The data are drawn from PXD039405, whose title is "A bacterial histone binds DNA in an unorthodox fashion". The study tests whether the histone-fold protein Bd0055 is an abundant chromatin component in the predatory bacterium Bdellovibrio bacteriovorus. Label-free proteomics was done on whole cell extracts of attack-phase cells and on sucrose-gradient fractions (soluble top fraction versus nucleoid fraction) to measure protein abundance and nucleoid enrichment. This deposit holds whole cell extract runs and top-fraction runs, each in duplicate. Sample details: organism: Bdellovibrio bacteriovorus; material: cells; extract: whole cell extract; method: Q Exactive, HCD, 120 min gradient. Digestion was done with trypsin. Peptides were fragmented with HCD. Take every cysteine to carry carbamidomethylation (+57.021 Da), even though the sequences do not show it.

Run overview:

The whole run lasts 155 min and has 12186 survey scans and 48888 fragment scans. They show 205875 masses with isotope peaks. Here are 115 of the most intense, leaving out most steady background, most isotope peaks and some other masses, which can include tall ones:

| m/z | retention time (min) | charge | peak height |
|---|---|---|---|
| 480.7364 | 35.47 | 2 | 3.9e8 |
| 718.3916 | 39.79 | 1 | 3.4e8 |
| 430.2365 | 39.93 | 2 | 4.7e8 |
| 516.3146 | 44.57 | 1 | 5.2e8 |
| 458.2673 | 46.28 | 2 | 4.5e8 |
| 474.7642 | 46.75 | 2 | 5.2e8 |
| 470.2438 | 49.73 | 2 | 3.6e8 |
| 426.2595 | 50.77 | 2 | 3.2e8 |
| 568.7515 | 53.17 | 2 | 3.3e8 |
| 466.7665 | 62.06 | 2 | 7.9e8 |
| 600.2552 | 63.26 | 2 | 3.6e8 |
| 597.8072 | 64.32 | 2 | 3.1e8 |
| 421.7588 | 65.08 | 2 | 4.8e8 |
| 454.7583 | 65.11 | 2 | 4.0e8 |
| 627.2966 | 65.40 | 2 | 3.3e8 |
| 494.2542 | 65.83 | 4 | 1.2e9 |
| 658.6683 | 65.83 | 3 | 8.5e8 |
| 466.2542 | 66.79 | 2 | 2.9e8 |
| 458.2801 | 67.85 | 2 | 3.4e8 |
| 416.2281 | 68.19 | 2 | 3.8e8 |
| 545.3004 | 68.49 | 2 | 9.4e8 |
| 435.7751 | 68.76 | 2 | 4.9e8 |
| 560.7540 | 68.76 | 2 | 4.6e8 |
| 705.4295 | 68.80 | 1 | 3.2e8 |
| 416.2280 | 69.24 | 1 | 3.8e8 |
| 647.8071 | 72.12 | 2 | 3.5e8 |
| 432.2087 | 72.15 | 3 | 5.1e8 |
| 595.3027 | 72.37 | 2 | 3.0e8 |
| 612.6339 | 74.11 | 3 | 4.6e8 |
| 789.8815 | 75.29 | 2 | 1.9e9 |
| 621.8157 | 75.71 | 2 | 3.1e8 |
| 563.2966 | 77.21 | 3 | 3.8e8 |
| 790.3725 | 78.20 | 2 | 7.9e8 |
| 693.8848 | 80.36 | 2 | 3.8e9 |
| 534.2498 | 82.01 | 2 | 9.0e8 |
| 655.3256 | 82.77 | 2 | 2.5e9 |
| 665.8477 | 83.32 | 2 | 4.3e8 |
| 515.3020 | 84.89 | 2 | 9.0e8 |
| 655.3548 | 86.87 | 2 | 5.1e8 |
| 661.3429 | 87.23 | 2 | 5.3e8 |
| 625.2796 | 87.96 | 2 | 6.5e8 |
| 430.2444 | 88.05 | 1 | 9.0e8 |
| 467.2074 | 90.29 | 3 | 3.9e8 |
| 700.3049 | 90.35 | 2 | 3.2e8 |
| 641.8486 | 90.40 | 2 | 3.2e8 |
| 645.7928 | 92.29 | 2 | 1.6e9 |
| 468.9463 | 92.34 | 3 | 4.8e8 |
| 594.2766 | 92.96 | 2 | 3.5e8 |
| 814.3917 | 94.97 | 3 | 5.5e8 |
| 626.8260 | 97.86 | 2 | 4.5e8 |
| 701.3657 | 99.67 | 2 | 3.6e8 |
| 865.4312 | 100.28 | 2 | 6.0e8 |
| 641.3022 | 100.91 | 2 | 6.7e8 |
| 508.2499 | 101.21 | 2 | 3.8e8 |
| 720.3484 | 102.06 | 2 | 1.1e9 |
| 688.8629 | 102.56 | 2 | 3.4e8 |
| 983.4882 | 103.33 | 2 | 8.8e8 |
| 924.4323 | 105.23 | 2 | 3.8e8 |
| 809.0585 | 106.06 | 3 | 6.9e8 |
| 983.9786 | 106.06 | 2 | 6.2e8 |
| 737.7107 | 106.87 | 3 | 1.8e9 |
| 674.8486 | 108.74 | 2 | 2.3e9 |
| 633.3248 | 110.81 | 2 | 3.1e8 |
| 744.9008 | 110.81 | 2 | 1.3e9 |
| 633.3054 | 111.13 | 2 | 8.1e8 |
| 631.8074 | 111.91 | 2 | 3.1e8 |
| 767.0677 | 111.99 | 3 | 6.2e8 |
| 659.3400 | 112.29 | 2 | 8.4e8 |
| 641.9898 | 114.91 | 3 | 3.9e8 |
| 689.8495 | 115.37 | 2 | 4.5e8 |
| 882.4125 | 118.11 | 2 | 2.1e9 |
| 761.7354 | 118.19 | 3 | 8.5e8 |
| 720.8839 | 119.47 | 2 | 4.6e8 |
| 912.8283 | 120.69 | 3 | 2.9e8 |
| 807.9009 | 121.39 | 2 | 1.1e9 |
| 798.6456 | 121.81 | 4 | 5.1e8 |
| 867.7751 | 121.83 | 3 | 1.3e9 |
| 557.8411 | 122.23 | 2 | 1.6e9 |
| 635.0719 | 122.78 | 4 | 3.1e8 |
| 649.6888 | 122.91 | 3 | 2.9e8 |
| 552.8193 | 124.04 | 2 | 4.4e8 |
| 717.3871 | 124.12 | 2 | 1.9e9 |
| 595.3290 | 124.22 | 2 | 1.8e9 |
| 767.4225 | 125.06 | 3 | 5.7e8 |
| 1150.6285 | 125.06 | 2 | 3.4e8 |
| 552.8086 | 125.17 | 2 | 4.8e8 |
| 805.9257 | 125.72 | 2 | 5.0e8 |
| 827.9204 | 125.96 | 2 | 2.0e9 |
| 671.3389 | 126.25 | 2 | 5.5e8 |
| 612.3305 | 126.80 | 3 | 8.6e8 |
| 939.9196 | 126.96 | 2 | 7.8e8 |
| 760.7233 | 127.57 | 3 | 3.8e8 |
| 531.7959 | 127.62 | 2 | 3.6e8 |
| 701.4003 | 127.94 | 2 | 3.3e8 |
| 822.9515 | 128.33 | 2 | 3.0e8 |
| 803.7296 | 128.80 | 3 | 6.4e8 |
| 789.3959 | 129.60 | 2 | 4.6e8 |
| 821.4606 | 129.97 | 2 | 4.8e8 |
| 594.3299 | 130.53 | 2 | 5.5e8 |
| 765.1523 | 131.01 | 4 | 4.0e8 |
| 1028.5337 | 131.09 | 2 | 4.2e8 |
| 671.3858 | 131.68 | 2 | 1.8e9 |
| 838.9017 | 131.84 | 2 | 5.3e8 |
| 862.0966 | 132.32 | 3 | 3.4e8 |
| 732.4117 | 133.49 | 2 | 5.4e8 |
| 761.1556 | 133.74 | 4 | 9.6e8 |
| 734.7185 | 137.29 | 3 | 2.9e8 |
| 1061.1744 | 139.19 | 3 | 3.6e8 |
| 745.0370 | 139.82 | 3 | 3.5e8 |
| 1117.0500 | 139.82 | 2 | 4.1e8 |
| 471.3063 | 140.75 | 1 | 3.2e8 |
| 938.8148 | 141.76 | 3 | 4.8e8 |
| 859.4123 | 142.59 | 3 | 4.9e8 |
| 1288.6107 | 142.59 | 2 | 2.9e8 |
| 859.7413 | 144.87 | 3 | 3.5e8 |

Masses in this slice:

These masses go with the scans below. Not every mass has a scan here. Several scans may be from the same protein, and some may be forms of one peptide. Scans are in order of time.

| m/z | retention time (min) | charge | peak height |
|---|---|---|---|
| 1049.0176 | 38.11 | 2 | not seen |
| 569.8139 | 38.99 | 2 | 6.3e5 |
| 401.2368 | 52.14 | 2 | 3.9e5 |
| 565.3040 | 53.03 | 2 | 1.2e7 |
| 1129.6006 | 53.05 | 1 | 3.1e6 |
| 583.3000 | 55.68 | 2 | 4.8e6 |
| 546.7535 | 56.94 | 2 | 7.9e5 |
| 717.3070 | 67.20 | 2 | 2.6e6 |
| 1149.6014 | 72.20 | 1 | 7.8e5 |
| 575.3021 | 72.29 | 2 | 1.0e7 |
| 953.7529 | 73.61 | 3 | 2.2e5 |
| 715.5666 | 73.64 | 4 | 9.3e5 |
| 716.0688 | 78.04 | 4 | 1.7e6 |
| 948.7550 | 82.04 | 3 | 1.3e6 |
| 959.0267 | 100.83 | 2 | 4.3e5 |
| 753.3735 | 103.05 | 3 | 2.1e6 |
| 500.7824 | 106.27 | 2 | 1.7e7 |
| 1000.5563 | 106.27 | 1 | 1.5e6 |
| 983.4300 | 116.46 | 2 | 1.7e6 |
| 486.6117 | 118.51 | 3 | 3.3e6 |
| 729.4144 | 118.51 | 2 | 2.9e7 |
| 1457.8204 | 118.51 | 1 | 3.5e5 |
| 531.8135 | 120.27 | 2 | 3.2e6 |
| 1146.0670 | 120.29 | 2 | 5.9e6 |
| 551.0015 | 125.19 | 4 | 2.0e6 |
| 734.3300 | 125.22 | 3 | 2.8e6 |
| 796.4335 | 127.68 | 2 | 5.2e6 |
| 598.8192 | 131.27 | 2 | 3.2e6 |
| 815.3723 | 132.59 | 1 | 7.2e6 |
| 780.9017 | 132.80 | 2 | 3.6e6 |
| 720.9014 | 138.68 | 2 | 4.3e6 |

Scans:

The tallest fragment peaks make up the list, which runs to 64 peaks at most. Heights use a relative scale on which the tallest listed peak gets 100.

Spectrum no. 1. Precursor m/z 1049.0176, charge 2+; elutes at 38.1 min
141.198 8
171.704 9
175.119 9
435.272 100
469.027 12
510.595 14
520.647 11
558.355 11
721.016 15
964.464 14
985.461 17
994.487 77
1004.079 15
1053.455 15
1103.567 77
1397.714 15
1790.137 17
Best candidate: unassigned

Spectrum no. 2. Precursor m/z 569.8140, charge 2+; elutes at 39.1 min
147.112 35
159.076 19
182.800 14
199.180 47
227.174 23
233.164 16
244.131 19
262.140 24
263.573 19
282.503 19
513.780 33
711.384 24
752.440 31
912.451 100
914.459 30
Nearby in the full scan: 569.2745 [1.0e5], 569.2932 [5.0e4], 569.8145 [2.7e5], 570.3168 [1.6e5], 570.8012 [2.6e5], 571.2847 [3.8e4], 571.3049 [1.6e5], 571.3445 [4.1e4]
Best candidate: IINSHGGVVDK
Reliability: 0.90
Not ruled out: none found
From: Adenylate cyclase (cyaA, Q6MNW4)
Ion assignments: {"147.112": "y1", "262.140": "y2", "711.384": "y7", "912.451": "y9", "227.174": "b2", "244.131": "y2-H2O", "199.180": "a2"}

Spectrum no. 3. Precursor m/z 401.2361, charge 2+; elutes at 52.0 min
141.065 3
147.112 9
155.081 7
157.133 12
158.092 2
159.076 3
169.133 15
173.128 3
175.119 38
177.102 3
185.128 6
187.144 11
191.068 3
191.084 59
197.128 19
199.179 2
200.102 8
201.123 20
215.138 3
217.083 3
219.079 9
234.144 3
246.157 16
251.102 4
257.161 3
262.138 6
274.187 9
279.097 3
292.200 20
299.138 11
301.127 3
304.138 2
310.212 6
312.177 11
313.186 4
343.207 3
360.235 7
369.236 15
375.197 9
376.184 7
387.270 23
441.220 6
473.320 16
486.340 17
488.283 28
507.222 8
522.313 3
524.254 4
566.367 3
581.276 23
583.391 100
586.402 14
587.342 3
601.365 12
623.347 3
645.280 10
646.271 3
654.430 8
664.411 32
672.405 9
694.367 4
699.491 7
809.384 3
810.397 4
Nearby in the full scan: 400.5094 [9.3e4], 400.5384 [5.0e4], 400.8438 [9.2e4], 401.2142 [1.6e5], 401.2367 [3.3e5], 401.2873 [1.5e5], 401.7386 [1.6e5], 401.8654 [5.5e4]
Best candidate: M[Oxidation]APVIVR
Reliability: 0.99
Not ruled out: none found
From: NADH-quinone oxidoreductase subunit B (nuoB, Q6MIR4)
Ion assignments: {"175.119": "y1", "274.187": "y2", "387.270": "y3", "486.340": "y4", "583.391": "y5", "292.200": "y5 2+", "654.430": "y6", "219.079": "b2", "158.092": "y1-NH3", "257.161": "y2-NH3", "566.367": "y5-NH3", "155.081": "b2-CH4SO", "191.084": "a2", "369.236": "parent-CH4SO 2+", "169.133": "PV-CO internal", "197.128": "PV internal", "310.212": "PVI internal"}

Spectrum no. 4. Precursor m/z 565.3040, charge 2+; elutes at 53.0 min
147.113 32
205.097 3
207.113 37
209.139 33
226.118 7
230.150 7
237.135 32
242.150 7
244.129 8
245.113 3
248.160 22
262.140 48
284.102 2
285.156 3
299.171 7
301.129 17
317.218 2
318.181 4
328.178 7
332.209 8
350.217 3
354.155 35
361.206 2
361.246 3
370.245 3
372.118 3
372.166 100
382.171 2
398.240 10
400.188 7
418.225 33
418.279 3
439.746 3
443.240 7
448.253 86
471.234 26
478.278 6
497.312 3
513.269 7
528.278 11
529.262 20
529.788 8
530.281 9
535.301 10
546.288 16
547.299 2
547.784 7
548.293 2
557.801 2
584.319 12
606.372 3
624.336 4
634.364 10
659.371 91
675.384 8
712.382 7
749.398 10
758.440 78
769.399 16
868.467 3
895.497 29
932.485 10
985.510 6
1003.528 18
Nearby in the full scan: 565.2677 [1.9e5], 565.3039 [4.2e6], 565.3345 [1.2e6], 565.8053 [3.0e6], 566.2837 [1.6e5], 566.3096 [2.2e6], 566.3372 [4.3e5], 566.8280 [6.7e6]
Best candidate: AYHVLQGVDK
Reliability: 0.99
Not ruled out: none found
From: NADH-quinone oxidoreductase subunit B (nuoB, Q6MIR4)
Ion assignments: {"147.113": "y1", "262.140": "y2", "361.206": "y3", "418.225": "y4", "546.288": "y5", "659.371": "y6", "758.440": "y7", "895.497": "y8", "448.253": "y8 2+", "529.788": "y9 2+", "372.166": "b3", "471.234": "b4", "584.319": "b5", "712.382": "b6", "769.399": "b7", "868.467": "b8", "244.129": "y2-H2O", "245.113": "y2-NH3", "528.278": "y5-H2O", "529.262": "y5-NH3", "354.155": "b3-H2O", "207.113": "a2", "443.240": "a4", "209.139": "HV-CO internal", "237.135": "HV internal", "242.150": "LQ internal", "285.156": "QGV internal", "299.171": "LQG internal", "301.129": "YH internal", "350.217": "HVL internal", "398.240": "VLQG internal", "478.278": "HVLQ internal"}

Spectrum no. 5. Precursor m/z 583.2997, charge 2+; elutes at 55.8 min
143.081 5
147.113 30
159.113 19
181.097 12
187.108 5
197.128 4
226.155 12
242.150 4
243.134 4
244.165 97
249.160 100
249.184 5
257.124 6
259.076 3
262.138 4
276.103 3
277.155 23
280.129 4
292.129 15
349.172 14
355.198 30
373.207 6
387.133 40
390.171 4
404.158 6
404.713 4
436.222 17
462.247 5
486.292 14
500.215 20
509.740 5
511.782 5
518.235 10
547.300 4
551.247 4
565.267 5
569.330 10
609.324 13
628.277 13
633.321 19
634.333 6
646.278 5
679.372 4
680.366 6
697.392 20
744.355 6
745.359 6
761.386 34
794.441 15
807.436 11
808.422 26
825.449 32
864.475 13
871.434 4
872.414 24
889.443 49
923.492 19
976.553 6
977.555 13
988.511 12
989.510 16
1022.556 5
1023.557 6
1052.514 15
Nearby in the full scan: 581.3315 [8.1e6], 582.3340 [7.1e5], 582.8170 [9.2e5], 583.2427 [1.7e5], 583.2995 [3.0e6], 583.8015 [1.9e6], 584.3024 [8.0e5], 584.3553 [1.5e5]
Best candidate: IYQQM[Oxidation]LEPK
Reliability: 0.99
Not ruled out: none found
From: NADH-quinone oxidoreductase subunit B (nuoB, Q6MIR4)
Ion assignments: {"147.113": "y1", "244.165": "y2", "373.207": "y3", "486.292": "y4", "633.321": "y5", "761.386": "y6", "889.443": "y7", "1052.514": "y8", "277.155": "b2", "226.155": "y2-H2O", "355.198": "y3-H2O", "569.330": "y5-CH4SO", "697.392": "y6-CH4SO", "744.355": "y6-NH3", "825.449": "y7-CH4SO", "871.434": "y7-H2O", "872.414": "y7-NH3", "436.222": "y7-H2O 2+", "988.511": "y8-CH4SO", "249.160": "a2", "243.134": "LE internal", "257.124": "QQ internal", "276.103": "QM[Oxidation] internal", "292.129": "YQ internal", "390.171": "M[Oxidation]LE internal", "404.158": "QQM[Oxidation] internal"}

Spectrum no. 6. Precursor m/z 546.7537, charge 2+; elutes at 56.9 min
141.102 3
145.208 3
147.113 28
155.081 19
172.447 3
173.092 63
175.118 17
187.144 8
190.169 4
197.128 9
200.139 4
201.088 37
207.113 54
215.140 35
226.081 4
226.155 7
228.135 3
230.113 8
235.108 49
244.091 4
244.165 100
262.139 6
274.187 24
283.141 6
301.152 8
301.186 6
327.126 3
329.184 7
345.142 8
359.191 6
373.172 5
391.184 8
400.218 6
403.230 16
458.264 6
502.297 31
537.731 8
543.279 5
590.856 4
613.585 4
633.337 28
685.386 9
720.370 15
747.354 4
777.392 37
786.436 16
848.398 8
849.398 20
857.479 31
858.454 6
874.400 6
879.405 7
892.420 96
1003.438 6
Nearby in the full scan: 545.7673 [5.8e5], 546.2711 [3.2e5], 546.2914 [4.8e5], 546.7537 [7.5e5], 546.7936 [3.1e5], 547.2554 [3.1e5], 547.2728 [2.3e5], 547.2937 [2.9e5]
Best candidate: AEDGSMVEVR
Reliability: 0.99
Not ruled out: none found
From: Adenylate cyclase (cyaA, Q6MNW4)
Ion assignments: {"175.118": "y1", "274.187": "y2", "403.230": "y3", "502.297": "y4", "633.337": "y5", "720.370": "y6", "777.392": "y7", "892.420": "y8", "201.088": "b2", "874.400": "y8-H2O", "173.092": "a2"}
Probably mixed in: YAATQVVDPK, 2+, precursor 546.29. Ions: y1 147.113, b2 235.108, y2 244.165, y3 359.191, y4 458.264, y6 685.386, y7 786.436

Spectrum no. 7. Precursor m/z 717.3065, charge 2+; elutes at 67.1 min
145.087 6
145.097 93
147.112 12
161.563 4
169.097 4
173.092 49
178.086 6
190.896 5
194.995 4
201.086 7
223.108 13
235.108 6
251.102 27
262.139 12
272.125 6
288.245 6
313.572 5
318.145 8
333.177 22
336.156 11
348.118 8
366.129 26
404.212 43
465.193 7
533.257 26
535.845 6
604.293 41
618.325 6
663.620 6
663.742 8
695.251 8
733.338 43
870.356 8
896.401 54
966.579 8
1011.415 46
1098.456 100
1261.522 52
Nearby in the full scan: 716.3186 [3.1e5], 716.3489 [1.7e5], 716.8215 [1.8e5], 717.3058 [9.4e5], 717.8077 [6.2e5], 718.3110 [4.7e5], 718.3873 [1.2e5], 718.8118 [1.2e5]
Best candidate: TAYSDYEAEAADK
Reliability: 0.99
Not ruled out: none found
From: Adenylate cyclase (cyaA, Q6MNW4)
Ion assignments: {"147.112": "y1", "262.139": "y2", "333.177": "y3", "404.212": "y4", "533.257": "y5", "604.293": "y6", "733.338": "y7", "896.401": "y8", "1011.415": "y9", "1098.456": "y10", "1261.522": "y11", "173.092": "b2", "336.156": "b3", "318.145": "b3-H2O", "145.097": "a2", "201.086": "EA internal", "223.108": "YS-CO internal", "235.108": "AY internal", "251.102": "YS internal", "272.125": "AEA internal", "348.118": "YSD-H2O internal", "366.129": "YSD internal"}

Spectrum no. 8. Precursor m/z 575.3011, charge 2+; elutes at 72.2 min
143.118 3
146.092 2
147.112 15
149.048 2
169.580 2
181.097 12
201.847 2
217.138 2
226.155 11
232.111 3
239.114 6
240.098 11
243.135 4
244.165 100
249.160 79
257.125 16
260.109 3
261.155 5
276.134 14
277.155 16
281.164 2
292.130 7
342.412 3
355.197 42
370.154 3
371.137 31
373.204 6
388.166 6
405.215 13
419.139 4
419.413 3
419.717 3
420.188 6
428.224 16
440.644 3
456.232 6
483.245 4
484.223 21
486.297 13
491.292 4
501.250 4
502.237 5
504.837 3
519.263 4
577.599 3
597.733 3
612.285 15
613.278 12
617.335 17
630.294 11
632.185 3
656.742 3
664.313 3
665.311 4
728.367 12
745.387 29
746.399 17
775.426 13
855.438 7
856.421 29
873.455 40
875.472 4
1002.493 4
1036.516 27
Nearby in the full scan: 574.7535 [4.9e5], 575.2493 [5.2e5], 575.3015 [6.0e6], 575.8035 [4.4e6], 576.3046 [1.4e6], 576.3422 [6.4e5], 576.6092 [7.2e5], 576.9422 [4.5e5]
Compared with scan 5, this peptide measures about 16.00 Da lighter. The peaks in common include scan 5's b2, y1, y2, y3 and y4. Moved by the same mass: scan 5's y5 to 617.335, y6 to 745.387, y7 to 873.455, y8 to 1036.516.
Best candidate: IYQQMLEPK
Reliability: 0.99
Not ruled out: none found
From: NADH-quinone oxidoreductase subunit B (nuoB, Q6MIR4)
Ion assignments: {"147.112": "y1", "244.165": "y2", "373.204": "y3", "486.297": "y4", "617.335": "y5", "745.387": "y6", "873.455": "y7", "1036.516": "y8", "277.155": "b2", "405.215": "b3", "664.313": "b5", "226.155": "y2-H2O", "355.197": "y3-H2O", "728.367": "y6-NH3", "855.438": "y7-H2O", "856.421": "y7-NH3", "428.224": "y7-H2O 2+", "249.160": "a2", "232.111": "QM-CO internal", "243.135": "LE internal", "257.125": "QQ internal", "260.109": "QM internal", "292.130": "YQ internal", "388.166": "QQM internal", "420.188": "YQQ internal", "501.250": "QQML internal", "502.237": "QMLE internal"}

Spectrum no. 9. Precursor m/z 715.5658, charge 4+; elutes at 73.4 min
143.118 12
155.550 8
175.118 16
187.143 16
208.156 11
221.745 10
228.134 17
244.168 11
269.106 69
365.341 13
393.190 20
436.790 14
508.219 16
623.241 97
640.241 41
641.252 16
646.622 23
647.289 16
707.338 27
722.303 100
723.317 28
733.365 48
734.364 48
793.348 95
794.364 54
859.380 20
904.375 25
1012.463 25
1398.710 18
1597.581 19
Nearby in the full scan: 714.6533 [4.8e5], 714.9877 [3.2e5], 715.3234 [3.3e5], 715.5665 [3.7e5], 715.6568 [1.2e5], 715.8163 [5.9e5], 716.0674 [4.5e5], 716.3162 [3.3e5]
Best candidate: MHNEQVQGLVSHDGM[Oxidation]TGTQAVDDMSR
Reliability: 0.90
Not ruled out: none found
From: NADH-quinone oxidoreductase subunit B (nuoB, Q6MIR4)
Ion assignments: {"175.118": "y1", "393.190": "y3", "508.219": "y4", "623.241": "y5", "722.303": "y6", "793.348": "y7", "269.106": "b2", "640.241": "b5", "904.375": "y8-NH3", "228.134": "QV internal"}

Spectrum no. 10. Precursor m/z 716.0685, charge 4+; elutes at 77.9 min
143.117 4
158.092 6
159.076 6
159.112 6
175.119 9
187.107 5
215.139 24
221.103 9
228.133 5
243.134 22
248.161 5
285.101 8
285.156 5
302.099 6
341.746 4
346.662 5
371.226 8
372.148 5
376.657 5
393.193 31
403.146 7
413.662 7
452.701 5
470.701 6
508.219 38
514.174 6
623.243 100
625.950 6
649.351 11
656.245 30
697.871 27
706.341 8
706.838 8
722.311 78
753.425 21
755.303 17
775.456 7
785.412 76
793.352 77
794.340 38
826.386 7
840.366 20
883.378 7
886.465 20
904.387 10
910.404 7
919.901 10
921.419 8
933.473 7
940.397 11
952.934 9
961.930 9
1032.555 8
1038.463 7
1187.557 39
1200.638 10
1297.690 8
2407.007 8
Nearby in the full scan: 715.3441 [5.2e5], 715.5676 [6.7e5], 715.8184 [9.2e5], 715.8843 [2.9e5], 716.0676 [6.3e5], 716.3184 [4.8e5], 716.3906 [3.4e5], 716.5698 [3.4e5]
Best candidate: M[Oxidation]HNEQVQGLVSHDGMTGTQAVDDMSR selected as M+2
Reliability: 0.98
Not ruled out: none found
From: NADH-quinone oxidoreductase subunit B (nuoB, Q6MIR4)
Ion assignments: {"175.119": "y1", "393.193": "y3", "508.219": "y4", "623.243": "y5", "722.311": "y6", "793.352": "y7", "921.419": "y8", "285.101": "b2", "656.245": "b5", "755.303": "b6", "883.378": "b7", "940.397": "b8", "470.701": "b8 2+", "840.366": "b15 2+", "158.092": "y1-NH3", "904.387": "y8-NH3", "452.701": "y8-NH3 2+", "221.103": "b2-CH4SO", "910.404": "b17-H2O 2+", "159.076": "TG internal", "159.112": "VS-CO internal", "187.107": "VS internal", "228.133": "QV internal", "285.156": "VQG internal", "372.148": "NEQ internal"}

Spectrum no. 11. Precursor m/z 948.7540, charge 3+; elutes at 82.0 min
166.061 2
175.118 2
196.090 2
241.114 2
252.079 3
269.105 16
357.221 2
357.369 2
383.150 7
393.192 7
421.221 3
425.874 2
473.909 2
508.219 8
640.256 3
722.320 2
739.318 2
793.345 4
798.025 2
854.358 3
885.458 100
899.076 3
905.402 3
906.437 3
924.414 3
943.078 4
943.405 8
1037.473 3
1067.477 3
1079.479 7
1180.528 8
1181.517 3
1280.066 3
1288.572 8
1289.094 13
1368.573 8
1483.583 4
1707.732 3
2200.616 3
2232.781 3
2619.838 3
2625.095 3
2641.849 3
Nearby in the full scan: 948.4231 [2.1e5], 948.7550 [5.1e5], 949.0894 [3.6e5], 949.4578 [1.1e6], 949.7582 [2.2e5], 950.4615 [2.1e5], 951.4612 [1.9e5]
Best candidate: MHNEQVQGLVSHDGMTGTQAVDDMSR selected as M+1
Reliability: 0.98
Not ruled out: none found
From: NADH-quinone oxidoreductase subunit B (nuoB, Q6MIR4)
Ion assignments: {"175.118": "y1", "393.192": "y3", "508.219": "y4", "722.320": "y6", "793.345": "y7", "1079.479": "y10", "1180.528": "y11", "1368.573": "y13", "1707.732": "y16", "854.358": "y16 2+", "269.105": "b2", "383.150": "b3", "640.256": "b5", "739.318": "b6", "924.414": "b8", "1037.473": "b9", "241.114": "a2"}

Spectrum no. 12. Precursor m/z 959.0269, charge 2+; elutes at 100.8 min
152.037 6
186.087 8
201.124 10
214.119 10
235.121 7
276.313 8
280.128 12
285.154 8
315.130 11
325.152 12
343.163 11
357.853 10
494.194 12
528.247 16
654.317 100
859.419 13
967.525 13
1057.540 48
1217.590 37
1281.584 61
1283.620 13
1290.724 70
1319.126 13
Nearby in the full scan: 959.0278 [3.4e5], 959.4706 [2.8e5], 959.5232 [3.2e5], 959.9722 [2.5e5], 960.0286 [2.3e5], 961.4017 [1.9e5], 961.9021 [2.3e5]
Best candidate: none found

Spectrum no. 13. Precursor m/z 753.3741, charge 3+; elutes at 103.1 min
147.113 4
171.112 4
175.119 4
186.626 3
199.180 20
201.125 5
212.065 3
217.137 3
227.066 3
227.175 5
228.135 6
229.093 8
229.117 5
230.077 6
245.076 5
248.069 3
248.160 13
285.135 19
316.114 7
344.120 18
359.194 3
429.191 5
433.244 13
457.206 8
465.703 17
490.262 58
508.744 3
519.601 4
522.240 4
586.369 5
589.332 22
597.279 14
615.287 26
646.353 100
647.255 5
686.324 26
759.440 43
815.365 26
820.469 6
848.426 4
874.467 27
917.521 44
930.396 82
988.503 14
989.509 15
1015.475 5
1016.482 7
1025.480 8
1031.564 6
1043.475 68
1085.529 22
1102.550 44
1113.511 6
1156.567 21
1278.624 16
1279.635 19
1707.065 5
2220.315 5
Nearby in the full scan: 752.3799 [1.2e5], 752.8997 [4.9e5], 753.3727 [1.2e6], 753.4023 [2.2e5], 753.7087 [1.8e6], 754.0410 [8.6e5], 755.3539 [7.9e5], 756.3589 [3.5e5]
Best candidate: FHGSSVAEDLINNDIGVGGQTK
Reliability: 0.99
Not ruled out: none found
From: Adenylate cyclase (cyaA, Q6MNW4)
Ion assignments: {"147.113": "y1", "248.160": "y2", "433.244": "y4", "490.262": "y5", "589.332": "y6", "646.353": "y7", "759.440": "y8", "874.467": "y9", "988.503": "y10", "1102.550": "y11", "285.135": "b2", "429.191": "b4", "615.287": "b6", "686.324": "b7", "815.365": "b8", "930.396": "b9", "465.703": "b9 2+", "1043.475": "b10", "522.240": "b10 2+", "1156.567": "b11", "359.194": "y3-NH3", "1085.529": "y11-NH3", "597.279": "b6-H2O", "1025.480": "b10-H2O", "171.112": "VA internal", "199.180": "LI-CO internal", "201.125": "DL-CO internal", "227.066": "ED-H2O internal", "227.175": "LI internal", "228.135": "IN internal", "229.093": "NN internal", "229.117": "DL internal", "230.077": "ND internal", "245.076": "ED internal", "316.114": "AED internal", "344.120": "NND internal", "457.206": "INND internal", "989.509": "y10 isotope"}

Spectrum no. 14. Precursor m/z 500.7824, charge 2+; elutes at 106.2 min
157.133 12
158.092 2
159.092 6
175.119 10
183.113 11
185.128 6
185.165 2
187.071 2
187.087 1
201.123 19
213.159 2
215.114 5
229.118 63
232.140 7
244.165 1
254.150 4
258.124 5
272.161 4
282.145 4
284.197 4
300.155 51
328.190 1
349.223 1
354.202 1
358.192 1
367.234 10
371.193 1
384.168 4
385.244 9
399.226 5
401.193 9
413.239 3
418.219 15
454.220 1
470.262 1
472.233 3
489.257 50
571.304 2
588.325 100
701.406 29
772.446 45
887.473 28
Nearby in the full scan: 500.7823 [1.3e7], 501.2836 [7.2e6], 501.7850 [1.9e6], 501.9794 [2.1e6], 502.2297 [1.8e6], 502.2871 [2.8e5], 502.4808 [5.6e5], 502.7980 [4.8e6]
Best candidate: LDAIVAWGR
Reliability: 0.99
Not ruled out: none found
From: NADH-quinone oxidoreductase subunit B (nuoB, Q6MIR4)
Ion assignments: {"175.119": "y1", "232.140": "y2", "418.219": "y3", "489.257": "y4", "588.325": "y5", "701.406": "y6", "772.446": "y7", "887.473": "y8", "229.118": "b2", "300.155": "b3", "413.239": "b4", "158.092": "y1-NH3", "215.114": "y2-NH3", "401.193": "y3-NH3", "472.233": "y4-NH3", "571.304": "y5-NH3", "282.145": "b3-H2O", "201.123": "a2", "272.161": "a3", "385.244": "a4", "157.133": "AI-CO internal", "185.128": "AI internal", "185.165": "IV-CO internal", "187.071": "DA internal", "213.159": "IV internal", "258.124": "AW internal", "284.197": "AIV internal", "399.226": "DAIV internal", "159.092": "W immonium"}

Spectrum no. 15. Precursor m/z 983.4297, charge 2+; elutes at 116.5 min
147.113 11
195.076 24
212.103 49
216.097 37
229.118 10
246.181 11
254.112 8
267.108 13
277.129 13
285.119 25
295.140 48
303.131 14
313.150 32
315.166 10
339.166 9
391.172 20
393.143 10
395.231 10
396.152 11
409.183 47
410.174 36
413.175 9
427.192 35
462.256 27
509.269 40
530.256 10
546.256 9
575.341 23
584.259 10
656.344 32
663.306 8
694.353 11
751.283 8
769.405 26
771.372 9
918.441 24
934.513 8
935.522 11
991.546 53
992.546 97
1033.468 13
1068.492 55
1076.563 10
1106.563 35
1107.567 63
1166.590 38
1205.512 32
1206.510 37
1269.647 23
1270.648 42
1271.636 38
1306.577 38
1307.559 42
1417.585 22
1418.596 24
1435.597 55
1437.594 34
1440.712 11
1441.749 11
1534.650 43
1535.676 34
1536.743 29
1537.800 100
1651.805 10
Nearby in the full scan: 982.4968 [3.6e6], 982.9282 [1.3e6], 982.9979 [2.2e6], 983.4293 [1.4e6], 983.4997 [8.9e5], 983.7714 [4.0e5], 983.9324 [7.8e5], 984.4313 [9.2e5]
Best candidate: GASSQVETGDDFDFNFTK selected as M+1
Reliability: 0.99
Not ruled out: none found
From: Adenylate cyclase (cyaA, Q6MNW4)
Ion assignments: {"147.113": "y1", "395.231": "y3", "509.269": "y4", "656.344": "y5", "771.372": "y6", "918.441": "y7", "1033.468": "y8", "1205.512": "y10", "1306.577": "y11", "1435.597": "y12", "1534.650": "y13", "216.097": "b3", "303.131": "b4", "530.256": "b6", "1417.585": "y12-H2O", "1418.596": "y12-NH3", "285.119": "b4-H2O", "413.175": "b5-H2O", "315.166": "SQV internal", "410.174": "FDF internal", "1206.510": "y10 isotope"}

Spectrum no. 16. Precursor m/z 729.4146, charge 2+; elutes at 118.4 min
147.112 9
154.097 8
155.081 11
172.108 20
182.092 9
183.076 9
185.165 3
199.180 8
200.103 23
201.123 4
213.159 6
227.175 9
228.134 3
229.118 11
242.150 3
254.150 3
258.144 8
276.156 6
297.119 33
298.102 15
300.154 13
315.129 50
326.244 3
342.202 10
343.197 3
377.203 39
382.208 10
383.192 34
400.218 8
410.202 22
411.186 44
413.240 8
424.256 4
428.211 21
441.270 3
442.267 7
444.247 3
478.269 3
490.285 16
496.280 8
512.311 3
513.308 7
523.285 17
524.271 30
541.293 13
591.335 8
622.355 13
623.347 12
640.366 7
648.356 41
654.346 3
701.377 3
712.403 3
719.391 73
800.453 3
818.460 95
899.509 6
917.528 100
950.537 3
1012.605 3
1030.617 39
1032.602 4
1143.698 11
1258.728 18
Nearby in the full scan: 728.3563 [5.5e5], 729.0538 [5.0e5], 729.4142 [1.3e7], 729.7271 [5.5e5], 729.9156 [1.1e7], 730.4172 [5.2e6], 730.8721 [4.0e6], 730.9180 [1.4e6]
Best candidate: QADLLVVAGTITEK
Reliability: 0.99
Not ruled out: none found
From: NADH-quinone oxidoreductase subunit B (nuoB, Q6MIR4)
Ion assignments: {"147.112": "y1", "276.156": "y2", "377.203": "y3", "490.285": "y4", "591.335": "y5", "648.356": "y6", "719.391": "y7", "818.460": "y8", "917.528": "y9", "1030.617": "y10", "1143.698": "y11", "1258.728": "y12", "200.103": "b2", "315.129": "b3", "428.211": "b4", "541.293": "b5", "640.366": "b6", "258.144": "y2-H2O", "701.377": "y7-H2O", "800.453": "y8-H2O", "899.509": "y9-H2O", "1012.605": "y10-H2O", "182.092": "b2-H2O", "183.076": "b2-NH3", "297.119": "b3-H2O", "298.102": "b3-NH3", "410.202": "b4-H2O", "411.186": "b4-NH3", "523.285": "b5-H2O", "524.271": "b5-NH3", "622.355": "b6-H2O", "623.347": "b6-NH3", "950.537": "b10-H2O", "172.108": "a2", "400.218": "a4", "185.165": "LV-CO internal", "199.180": "LL-CO internal", "201.123": "DL-CO internal", "213.159": "LV internal", "227.175": "LL internal", "228.134": "VAG internal", "229.118": "DL internal", "300.154": "ADL internal", "326.244": "LLV internal", "342.202": "DLL internal", "343.197": "AGTI internal", "413.240": "ADLL internal", "441.270": "DLLV internal"}

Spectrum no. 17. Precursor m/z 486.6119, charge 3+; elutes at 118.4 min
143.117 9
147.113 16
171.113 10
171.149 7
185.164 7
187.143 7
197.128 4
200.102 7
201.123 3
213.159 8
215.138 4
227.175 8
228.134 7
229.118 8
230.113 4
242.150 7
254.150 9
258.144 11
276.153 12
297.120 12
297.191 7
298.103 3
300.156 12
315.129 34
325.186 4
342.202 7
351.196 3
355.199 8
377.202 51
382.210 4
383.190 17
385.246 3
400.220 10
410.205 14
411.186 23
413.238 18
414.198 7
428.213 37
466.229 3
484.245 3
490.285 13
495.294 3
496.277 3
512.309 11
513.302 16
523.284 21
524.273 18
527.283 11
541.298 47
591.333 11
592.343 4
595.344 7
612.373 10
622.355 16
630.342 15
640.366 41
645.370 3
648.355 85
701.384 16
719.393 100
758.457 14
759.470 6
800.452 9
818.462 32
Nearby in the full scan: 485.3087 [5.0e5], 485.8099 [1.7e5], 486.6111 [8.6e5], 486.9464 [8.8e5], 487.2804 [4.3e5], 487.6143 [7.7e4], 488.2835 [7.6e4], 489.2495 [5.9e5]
The same neutral mass as scan 16, in a different charge state and at about the same time. Recurring here: scan 16's y1, y2, y3, y4, y5, y6, y7 and y8.
Best candidate: QADLLVVAGTITEK
Reliability: 0.99
Not ruled out: none found
From: NADH-quinone oxidoreductase subunit B (nuoB, Q6MIR4)
Ion assignments: {"147.113": "y1", "276.153": "y2", "377.202": "y3", "490.285": "y4", "591.333": "y5", "648.355": "y6", "719.393": "y7", "818.462": "y8", "200.102": "b2", "315.129": "b3", "428.213": "b4", "541.298": "b5", "640.366": "b6", "258.144": "y2-H2O", "630.342": "y6-H2O", "701.384": "y7-H2O", "351.196": "y7-H2O 2+", "800.452": "y8-H2O", "297.120": "b3-H2O", "298.103": "b3-NH3", "410.205": "b4-H2O", "411.186": "b4-NH3", "523.284": "b5-H2O", "524.273": "b5-NH3", "622.355": "b6-H2O", "400.220": "a4", "513.302": "a5", "612.373": "a6", "143.117": "VA-CO internal", "171.113": "VA internal", "185.164": "LV-CO internal", "187.143": "TI-CO internal", "197.128": "TI-H2O internal", "201.123": "DL-CO internal", "213.159": "LV internal", "215.138": "TI internal", "227.175": "LL internal", "228.134": "VAG internal", "229.118": "DL internal", "230.113": "AGT internal", "300.156": "ADL internal", "342.202": "DLL internal", "413.238": "ADLL internal"}

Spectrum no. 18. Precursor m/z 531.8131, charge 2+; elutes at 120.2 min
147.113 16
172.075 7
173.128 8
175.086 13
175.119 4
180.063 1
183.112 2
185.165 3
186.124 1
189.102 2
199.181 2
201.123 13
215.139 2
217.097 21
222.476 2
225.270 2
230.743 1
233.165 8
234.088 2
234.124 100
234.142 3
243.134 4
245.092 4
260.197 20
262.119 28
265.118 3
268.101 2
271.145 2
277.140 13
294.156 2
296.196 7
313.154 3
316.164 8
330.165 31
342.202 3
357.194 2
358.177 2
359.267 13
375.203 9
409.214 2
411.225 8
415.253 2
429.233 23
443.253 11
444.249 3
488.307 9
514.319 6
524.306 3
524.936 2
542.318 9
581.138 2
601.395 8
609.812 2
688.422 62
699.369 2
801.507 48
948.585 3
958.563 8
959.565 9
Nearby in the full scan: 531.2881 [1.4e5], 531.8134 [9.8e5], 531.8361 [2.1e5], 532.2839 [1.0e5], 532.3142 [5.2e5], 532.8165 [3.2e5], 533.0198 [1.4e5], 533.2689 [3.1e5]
Best candidate: NFISLEVLK
Reliability: 0.99
Not ruled out: none found
From: Adenylate cyclase (cyaA, Q6MNW4)
Ion assignments: {"147.113": "y1", "260.197": "y2", "359.267": "y3", "488.307": "y4", "601.395": "y5", "688.422": "y6", "801.507": "y7", "948.585": "y8", "262.119": "b2", "375.203": "b3", "245.092": "b2-NH3", "357.194": "b3-H2O", "358.177": "b3-NH3", "234.124": "a2", "173.128": "IS-CO internal", "183.112": "IS-H2O internal", "201.123": "IS internal", "215.139": "LE-CO internal", "243.134": "LE internal", "330.165": "SLE internal", "342.202": "LEV internal", "429.233": "SLEV internal", "443.253": "ISLE internal"}

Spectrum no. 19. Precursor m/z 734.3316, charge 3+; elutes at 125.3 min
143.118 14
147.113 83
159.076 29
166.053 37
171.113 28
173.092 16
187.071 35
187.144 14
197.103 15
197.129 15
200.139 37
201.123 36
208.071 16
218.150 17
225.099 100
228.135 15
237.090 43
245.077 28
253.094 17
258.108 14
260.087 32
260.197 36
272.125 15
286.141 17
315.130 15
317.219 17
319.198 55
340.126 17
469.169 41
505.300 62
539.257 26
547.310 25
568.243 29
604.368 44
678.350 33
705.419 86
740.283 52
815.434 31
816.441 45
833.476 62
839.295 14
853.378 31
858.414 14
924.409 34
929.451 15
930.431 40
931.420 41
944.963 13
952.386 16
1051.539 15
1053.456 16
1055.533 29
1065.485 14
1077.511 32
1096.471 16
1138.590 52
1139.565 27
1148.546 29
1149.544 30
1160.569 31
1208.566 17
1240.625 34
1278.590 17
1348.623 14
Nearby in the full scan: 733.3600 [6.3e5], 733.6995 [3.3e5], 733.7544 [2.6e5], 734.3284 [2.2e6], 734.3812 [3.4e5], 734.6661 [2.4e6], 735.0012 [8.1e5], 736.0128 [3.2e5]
Best candidate: SHDEVGDLAEAFDHMTEGLK
Reliability: 0.99
Not ruled out: none found
From: Adenylate cyclase (cyaA, Q6MNW4)
Ion assignments: {"147.113": "y1", "260.197": "y2", "317.219": "y3", "547.310": "y5", "678.350": "y6", "930.431": "y8", "1077.511": "y9", "539.257": "y9 2+", "1148.546": "y10", "1348.623": "y12", "225.099": "b2", "340.126": "b3", "469.169": "b4", "568.243": "b5", "740.283": "b7", "853.378": "b8", "924.409": "b9", "1053.456": "b10", "858.414": "y16-NH3 2+", "197.103": "a2", "272.125": "VGD internal", "286.141": "EVG internal", "1149.544": "y10 isotope"}

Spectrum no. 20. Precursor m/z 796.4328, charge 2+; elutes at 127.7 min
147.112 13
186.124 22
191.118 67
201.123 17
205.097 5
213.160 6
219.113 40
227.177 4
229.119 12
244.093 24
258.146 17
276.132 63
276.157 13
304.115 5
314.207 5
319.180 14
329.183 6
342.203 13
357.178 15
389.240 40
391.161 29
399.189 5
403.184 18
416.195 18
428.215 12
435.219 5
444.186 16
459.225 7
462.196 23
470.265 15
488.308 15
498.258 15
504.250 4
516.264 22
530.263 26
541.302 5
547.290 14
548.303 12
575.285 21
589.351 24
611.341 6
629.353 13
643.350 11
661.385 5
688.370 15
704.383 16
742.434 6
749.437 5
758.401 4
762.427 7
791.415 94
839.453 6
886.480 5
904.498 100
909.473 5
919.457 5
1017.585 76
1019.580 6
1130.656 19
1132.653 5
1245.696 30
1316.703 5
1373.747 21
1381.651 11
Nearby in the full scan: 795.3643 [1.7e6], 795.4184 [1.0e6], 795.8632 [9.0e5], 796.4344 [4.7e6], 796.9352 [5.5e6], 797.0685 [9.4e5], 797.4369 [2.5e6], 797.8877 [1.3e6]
Best candidate: AFGADLLISDTVIEK
Reliability: 0.99
Not ruled out: none found
From: Adenylate cyclase (cyaA, Q6MNW4)
Ion assignments: {"147.112": "y1", "276.157": "y2", "389.240": "y3", "488.308": "y4", "589.351": "y5", "704.383": "y6", "791.415": "y7", "904.498": "y8", "1017.585": "y9", "1130.656": "y10", "1245.696": "y11", "1373.747": "y13", "219.113": "b2", "276.132": "b3", "462.196": "b5", "575.285": "b6", "688.370": "b7", "1316.703": "b13", "258.146": "y2-H2O", "886.480": "y8-H2O", "444.186": "b5-H2O", "191.118": "a2", "547.290": "a6", "201.123": "IS internal", "205.097": "FG internal", "213.160": "VI internal", "227.177": "LL internal", "229.119": "DL internal", "244.093": "GAD internal", "304.115": "SDT internal", "314.207": "LIS internal", "342.203": "DLL internal", "357.178": "GADL internal", "391.161": "FGAD internal", "403.184": "SDTV internal"}

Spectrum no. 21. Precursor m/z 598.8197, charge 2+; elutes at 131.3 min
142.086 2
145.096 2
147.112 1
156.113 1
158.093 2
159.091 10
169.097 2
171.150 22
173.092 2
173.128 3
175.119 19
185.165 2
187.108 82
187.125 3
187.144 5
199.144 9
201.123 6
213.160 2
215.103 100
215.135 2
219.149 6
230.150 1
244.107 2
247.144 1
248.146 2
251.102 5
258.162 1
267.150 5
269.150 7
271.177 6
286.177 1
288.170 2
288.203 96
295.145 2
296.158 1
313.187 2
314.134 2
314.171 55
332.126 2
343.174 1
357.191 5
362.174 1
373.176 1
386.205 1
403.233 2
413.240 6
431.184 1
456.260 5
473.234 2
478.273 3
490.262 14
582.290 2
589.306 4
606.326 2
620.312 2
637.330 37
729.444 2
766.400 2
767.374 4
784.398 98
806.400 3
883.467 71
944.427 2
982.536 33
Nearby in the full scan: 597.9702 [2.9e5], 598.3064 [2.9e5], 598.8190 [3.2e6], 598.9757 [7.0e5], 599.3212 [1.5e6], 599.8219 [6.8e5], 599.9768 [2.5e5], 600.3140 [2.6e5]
Best candidate: DVVVFFSDIR
Reliability: 0.99
Not ruled out: none found
From: Adenylate cyclase (cyaA, Q6MNW4)
Ion assignments: {"175.119": "y1", "288.203": "y2", "403.233": "y3", "490.262": "y4", "637.330": "y5", "784.398": "y6", "883.467": "y7", "982.536": "y8", "215.103": "b2", "314.171": "b3", "413.240": "b4", "158.093": "y1-NH3", "271.177": "y2-NH3", "386.205": "y3-NH3", "473.234": "y4-NH3", "767.374": "y6-NH3", "296.158": "b3-H2O", "187.108": "a2", "286.177": "a3", "171.150": "VV-CO internal", "199.144": "VV internal", "219.149": "VF-CO internal", "247.144": "VF internal", "267.150": "FF-CO internal", "295.145": "FF internal"}

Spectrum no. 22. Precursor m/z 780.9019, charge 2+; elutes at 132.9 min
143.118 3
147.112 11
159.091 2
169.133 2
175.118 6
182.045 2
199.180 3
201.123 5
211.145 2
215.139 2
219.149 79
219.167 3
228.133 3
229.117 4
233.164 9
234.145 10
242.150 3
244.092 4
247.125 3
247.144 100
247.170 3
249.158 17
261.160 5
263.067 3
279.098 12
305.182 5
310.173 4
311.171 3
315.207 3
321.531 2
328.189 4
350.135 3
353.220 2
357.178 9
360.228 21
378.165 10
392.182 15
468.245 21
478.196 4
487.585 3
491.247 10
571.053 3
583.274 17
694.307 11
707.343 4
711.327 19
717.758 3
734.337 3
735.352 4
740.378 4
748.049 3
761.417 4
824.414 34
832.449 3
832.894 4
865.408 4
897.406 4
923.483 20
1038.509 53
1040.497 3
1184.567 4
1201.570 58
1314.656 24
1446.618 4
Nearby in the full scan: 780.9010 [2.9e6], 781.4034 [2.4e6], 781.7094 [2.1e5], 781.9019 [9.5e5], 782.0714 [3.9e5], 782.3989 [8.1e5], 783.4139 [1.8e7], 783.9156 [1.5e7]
Best candidate: VFLYDVLQDYASK
Reliability: 0.99
Not ruled out: none found
From: Probable transmembrane protein (Bd1654, Q6MMH6)
Ion assignments: {"147.112": "y1", "234.145": "y2", "305.182": "y3", "468.245": "y4", "583.274": "y5", "711.327": "y6", "824.414": "y7", "923.483": "y8", "1038.509": "y9", "1201.570": "y10", "1314.656": "y11", "247.144": "b2", "360.228": "b3", "694.307": "y6-NH3", "219.149": "a2", "233.164": "FL-CO internal", "242.150": "LQ internal", "244.092": "QD internal", "261.160": "FL internal", "279.098": "YD internal", "328.189": "DVL internal", "350.135": "DYA internal", "357.178": "LQD internal", "378.165": "YDV internal", "392.182": "LYD internal", "478.196": "QDYA internal", "491.247": "LYDV internal"}

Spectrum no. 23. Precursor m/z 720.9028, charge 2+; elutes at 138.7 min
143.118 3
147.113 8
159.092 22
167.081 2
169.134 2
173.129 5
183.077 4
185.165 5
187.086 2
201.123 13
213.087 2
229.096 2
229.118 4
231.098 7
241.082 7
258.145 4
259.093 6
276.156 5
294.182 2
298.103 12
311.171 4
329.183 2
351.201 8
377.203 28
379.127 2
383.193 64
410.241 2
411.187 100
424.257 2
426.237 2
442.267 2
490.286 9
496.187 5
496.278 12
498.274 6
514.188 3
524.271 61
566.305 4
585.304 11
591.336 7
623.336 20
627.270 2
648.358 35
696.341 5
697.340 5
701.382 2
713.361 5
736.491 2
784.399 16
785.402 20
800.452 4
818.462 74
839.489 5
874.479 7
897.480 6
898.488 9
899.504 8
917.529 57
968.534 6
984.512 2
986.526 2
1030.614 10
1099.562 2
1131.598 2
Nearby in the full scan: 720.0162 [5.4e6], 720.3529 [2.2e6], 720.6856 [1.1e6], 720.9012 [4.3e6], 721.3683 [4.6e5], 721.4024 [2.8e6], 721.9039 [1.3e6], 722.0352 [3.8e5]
Compared with scan 17, the neutral mass is about 17.02 Da lighter. The peaks in common include scan 17's y1, y2, y3, y4, y5, y6 and y8. Moved by the same mass: scan 17's b2 to 183.077, b3 to 298.103, b4 to 411.187, b5 to 524.271, b6 to 623.336.
Best candidate: [Gln->pyro-Glu]-QADLLVVAGTITEK
Reliability: 0.99
Not ruled out: none found
From: NADH-quinone oxidoreductase subunit B (nuoB, Q6MIR4)
Ion assignments: {"147.113": "y1", "276.156": "y2", "377.203": "y3", "490.286": "y4", "591.336": "y5", "648.358": "y6", "818.462": "y8", "917.529": "y9", "1030.614": "y10", "183.077": "b2", "298.103": "b3", "411.187": "b4", "524.271": "b5", "623.336": "b6", "258.145": "y2-H2O", "701.382": "y7-H2O", "800.452": "y8-H2O", "383.193": "a4", "496.278": "a5", "201.123": "DL-CO internal", "213.087": "TE-H2O internal", "229.118": "DL internal", "231.098": "TE internal", "329.183": "VAGT internal"}
Probably mixed in: EEWSLEGLNNSLAQSFGFK, 3+, precursor 719.35. Ions: b2 259.093, y2 294.182, y3 351.201, y4 498.274, y5 585.304, y6 713.361, y7 784.399, y8 897.480, y9 984.512

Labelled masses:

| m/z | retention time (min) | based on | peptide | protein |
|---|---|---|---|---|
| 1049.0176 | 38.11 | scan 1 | unlabelled | - |
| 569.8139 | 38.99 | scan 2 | IINSHGGVVDK | cyaA |
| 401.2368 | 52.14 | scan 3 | M[Oxidation]APVIVR | nuoB |
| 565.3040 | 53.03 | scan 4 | AYHVLQGVDK | nuoB |
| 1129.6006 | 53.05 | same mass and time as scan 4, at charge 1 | AYHVLQGVDK | nuoB |
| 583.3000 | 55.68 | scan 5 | IYQQM[Oxidation]LEPK | nuoB |
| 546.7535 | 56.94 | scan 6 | AEDGSMVEVR | cyaA |
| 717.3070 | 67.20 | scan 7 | TAYSDYEAEAADK | cyaA |
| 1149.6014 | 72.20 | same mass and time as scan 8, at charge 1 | IYQQMLEPK | nuoB |
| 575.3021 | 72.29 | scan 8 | IYQQMLEPK | nuoB |
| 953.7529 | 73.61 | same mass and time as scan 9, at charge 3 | MHNEQVQGLVSHDGM[Oxidation]TGTQAVDDMSR | nuoB |
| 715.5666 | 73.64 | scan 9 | MHNEQVQGLVSHDGM[Oxidation]TGTQAVDDMSR | nuoB |
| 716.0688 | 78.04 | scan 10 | M[Oxidation]HNEQVQGLVSHDGMTGTQAVDDMSR selected as M+2 | nuoB |
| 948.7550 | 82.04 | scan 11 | MHNEQVQGLVSHDGMTGTQAVDDMSR selected as M+1 | nuoB |
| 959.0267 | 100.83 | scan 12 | unlabelled | - |
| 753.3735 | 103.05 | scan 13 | FHGSSVAEDLINNDIGVGGQTK | cyaA |
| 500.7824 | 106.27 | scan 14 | LDAIVAWGR | nuoB |
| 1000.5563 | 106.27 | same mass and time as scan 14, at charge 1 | LDAIVAWGR | nuoB |
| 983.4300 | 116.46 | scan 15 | GASSQVETGDDFDFNFTK selected as M+1 | cyaA |
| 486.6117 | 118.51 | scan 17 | QADLLVVAGTITEK | nuoB |
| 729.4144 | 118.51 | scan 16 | QADLLVVAGTITEK | nuoB |
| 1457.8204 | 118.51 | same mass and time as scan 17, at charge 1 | QADLLVVAGTITEK | nuoB |
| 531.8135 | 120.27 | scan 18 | NFISLEVLK | cyaA |
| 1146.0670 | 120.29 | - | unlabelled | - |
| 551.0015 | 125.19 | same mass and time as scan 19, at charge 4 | SHDEVGDLAEAFDHMTEGLK | cyaA |
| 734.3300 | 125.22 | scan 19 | SHDEVGDLAEAFDHMTEGLK | cyaA |
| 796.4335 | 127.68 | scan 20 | AFGADLLISDTVIEK | cyaA |
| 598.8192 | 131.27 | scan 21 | DVVVFFSDIR | cyaA |
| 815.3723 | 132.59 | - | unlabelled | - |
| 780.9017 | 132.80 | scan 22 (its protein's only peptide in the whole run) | VFLYDVLQDYASK | Probable transmembrane protein (Q6MMH6) (rests on one peptide) |
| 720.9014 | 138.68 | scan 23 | [Gln->pyro-Glu]-QADLLVVAGTITEK | nuoB |

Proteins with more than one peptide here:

- Scans 2, 6, 7, 13, 15, 18, 19, 20 and 21: 9 peptides of Adenylate cyclase (cyaA, Q6MNW4). These scans cover residues 76-93, 96-104, 342-361, 373-404, 432-442, 534-548 and 580-602 of its 609 residues.
- Scans 3, 4, 5, 8, 9, 10, 11, 14, 16, 17 and 23: 6 peptides of NADH-quinone oxidoreductase subunit B (nuoB, Q6MIR4). These scans cover residues 1-26, 34-42, 84-113 and 130-139 of its 187 residues.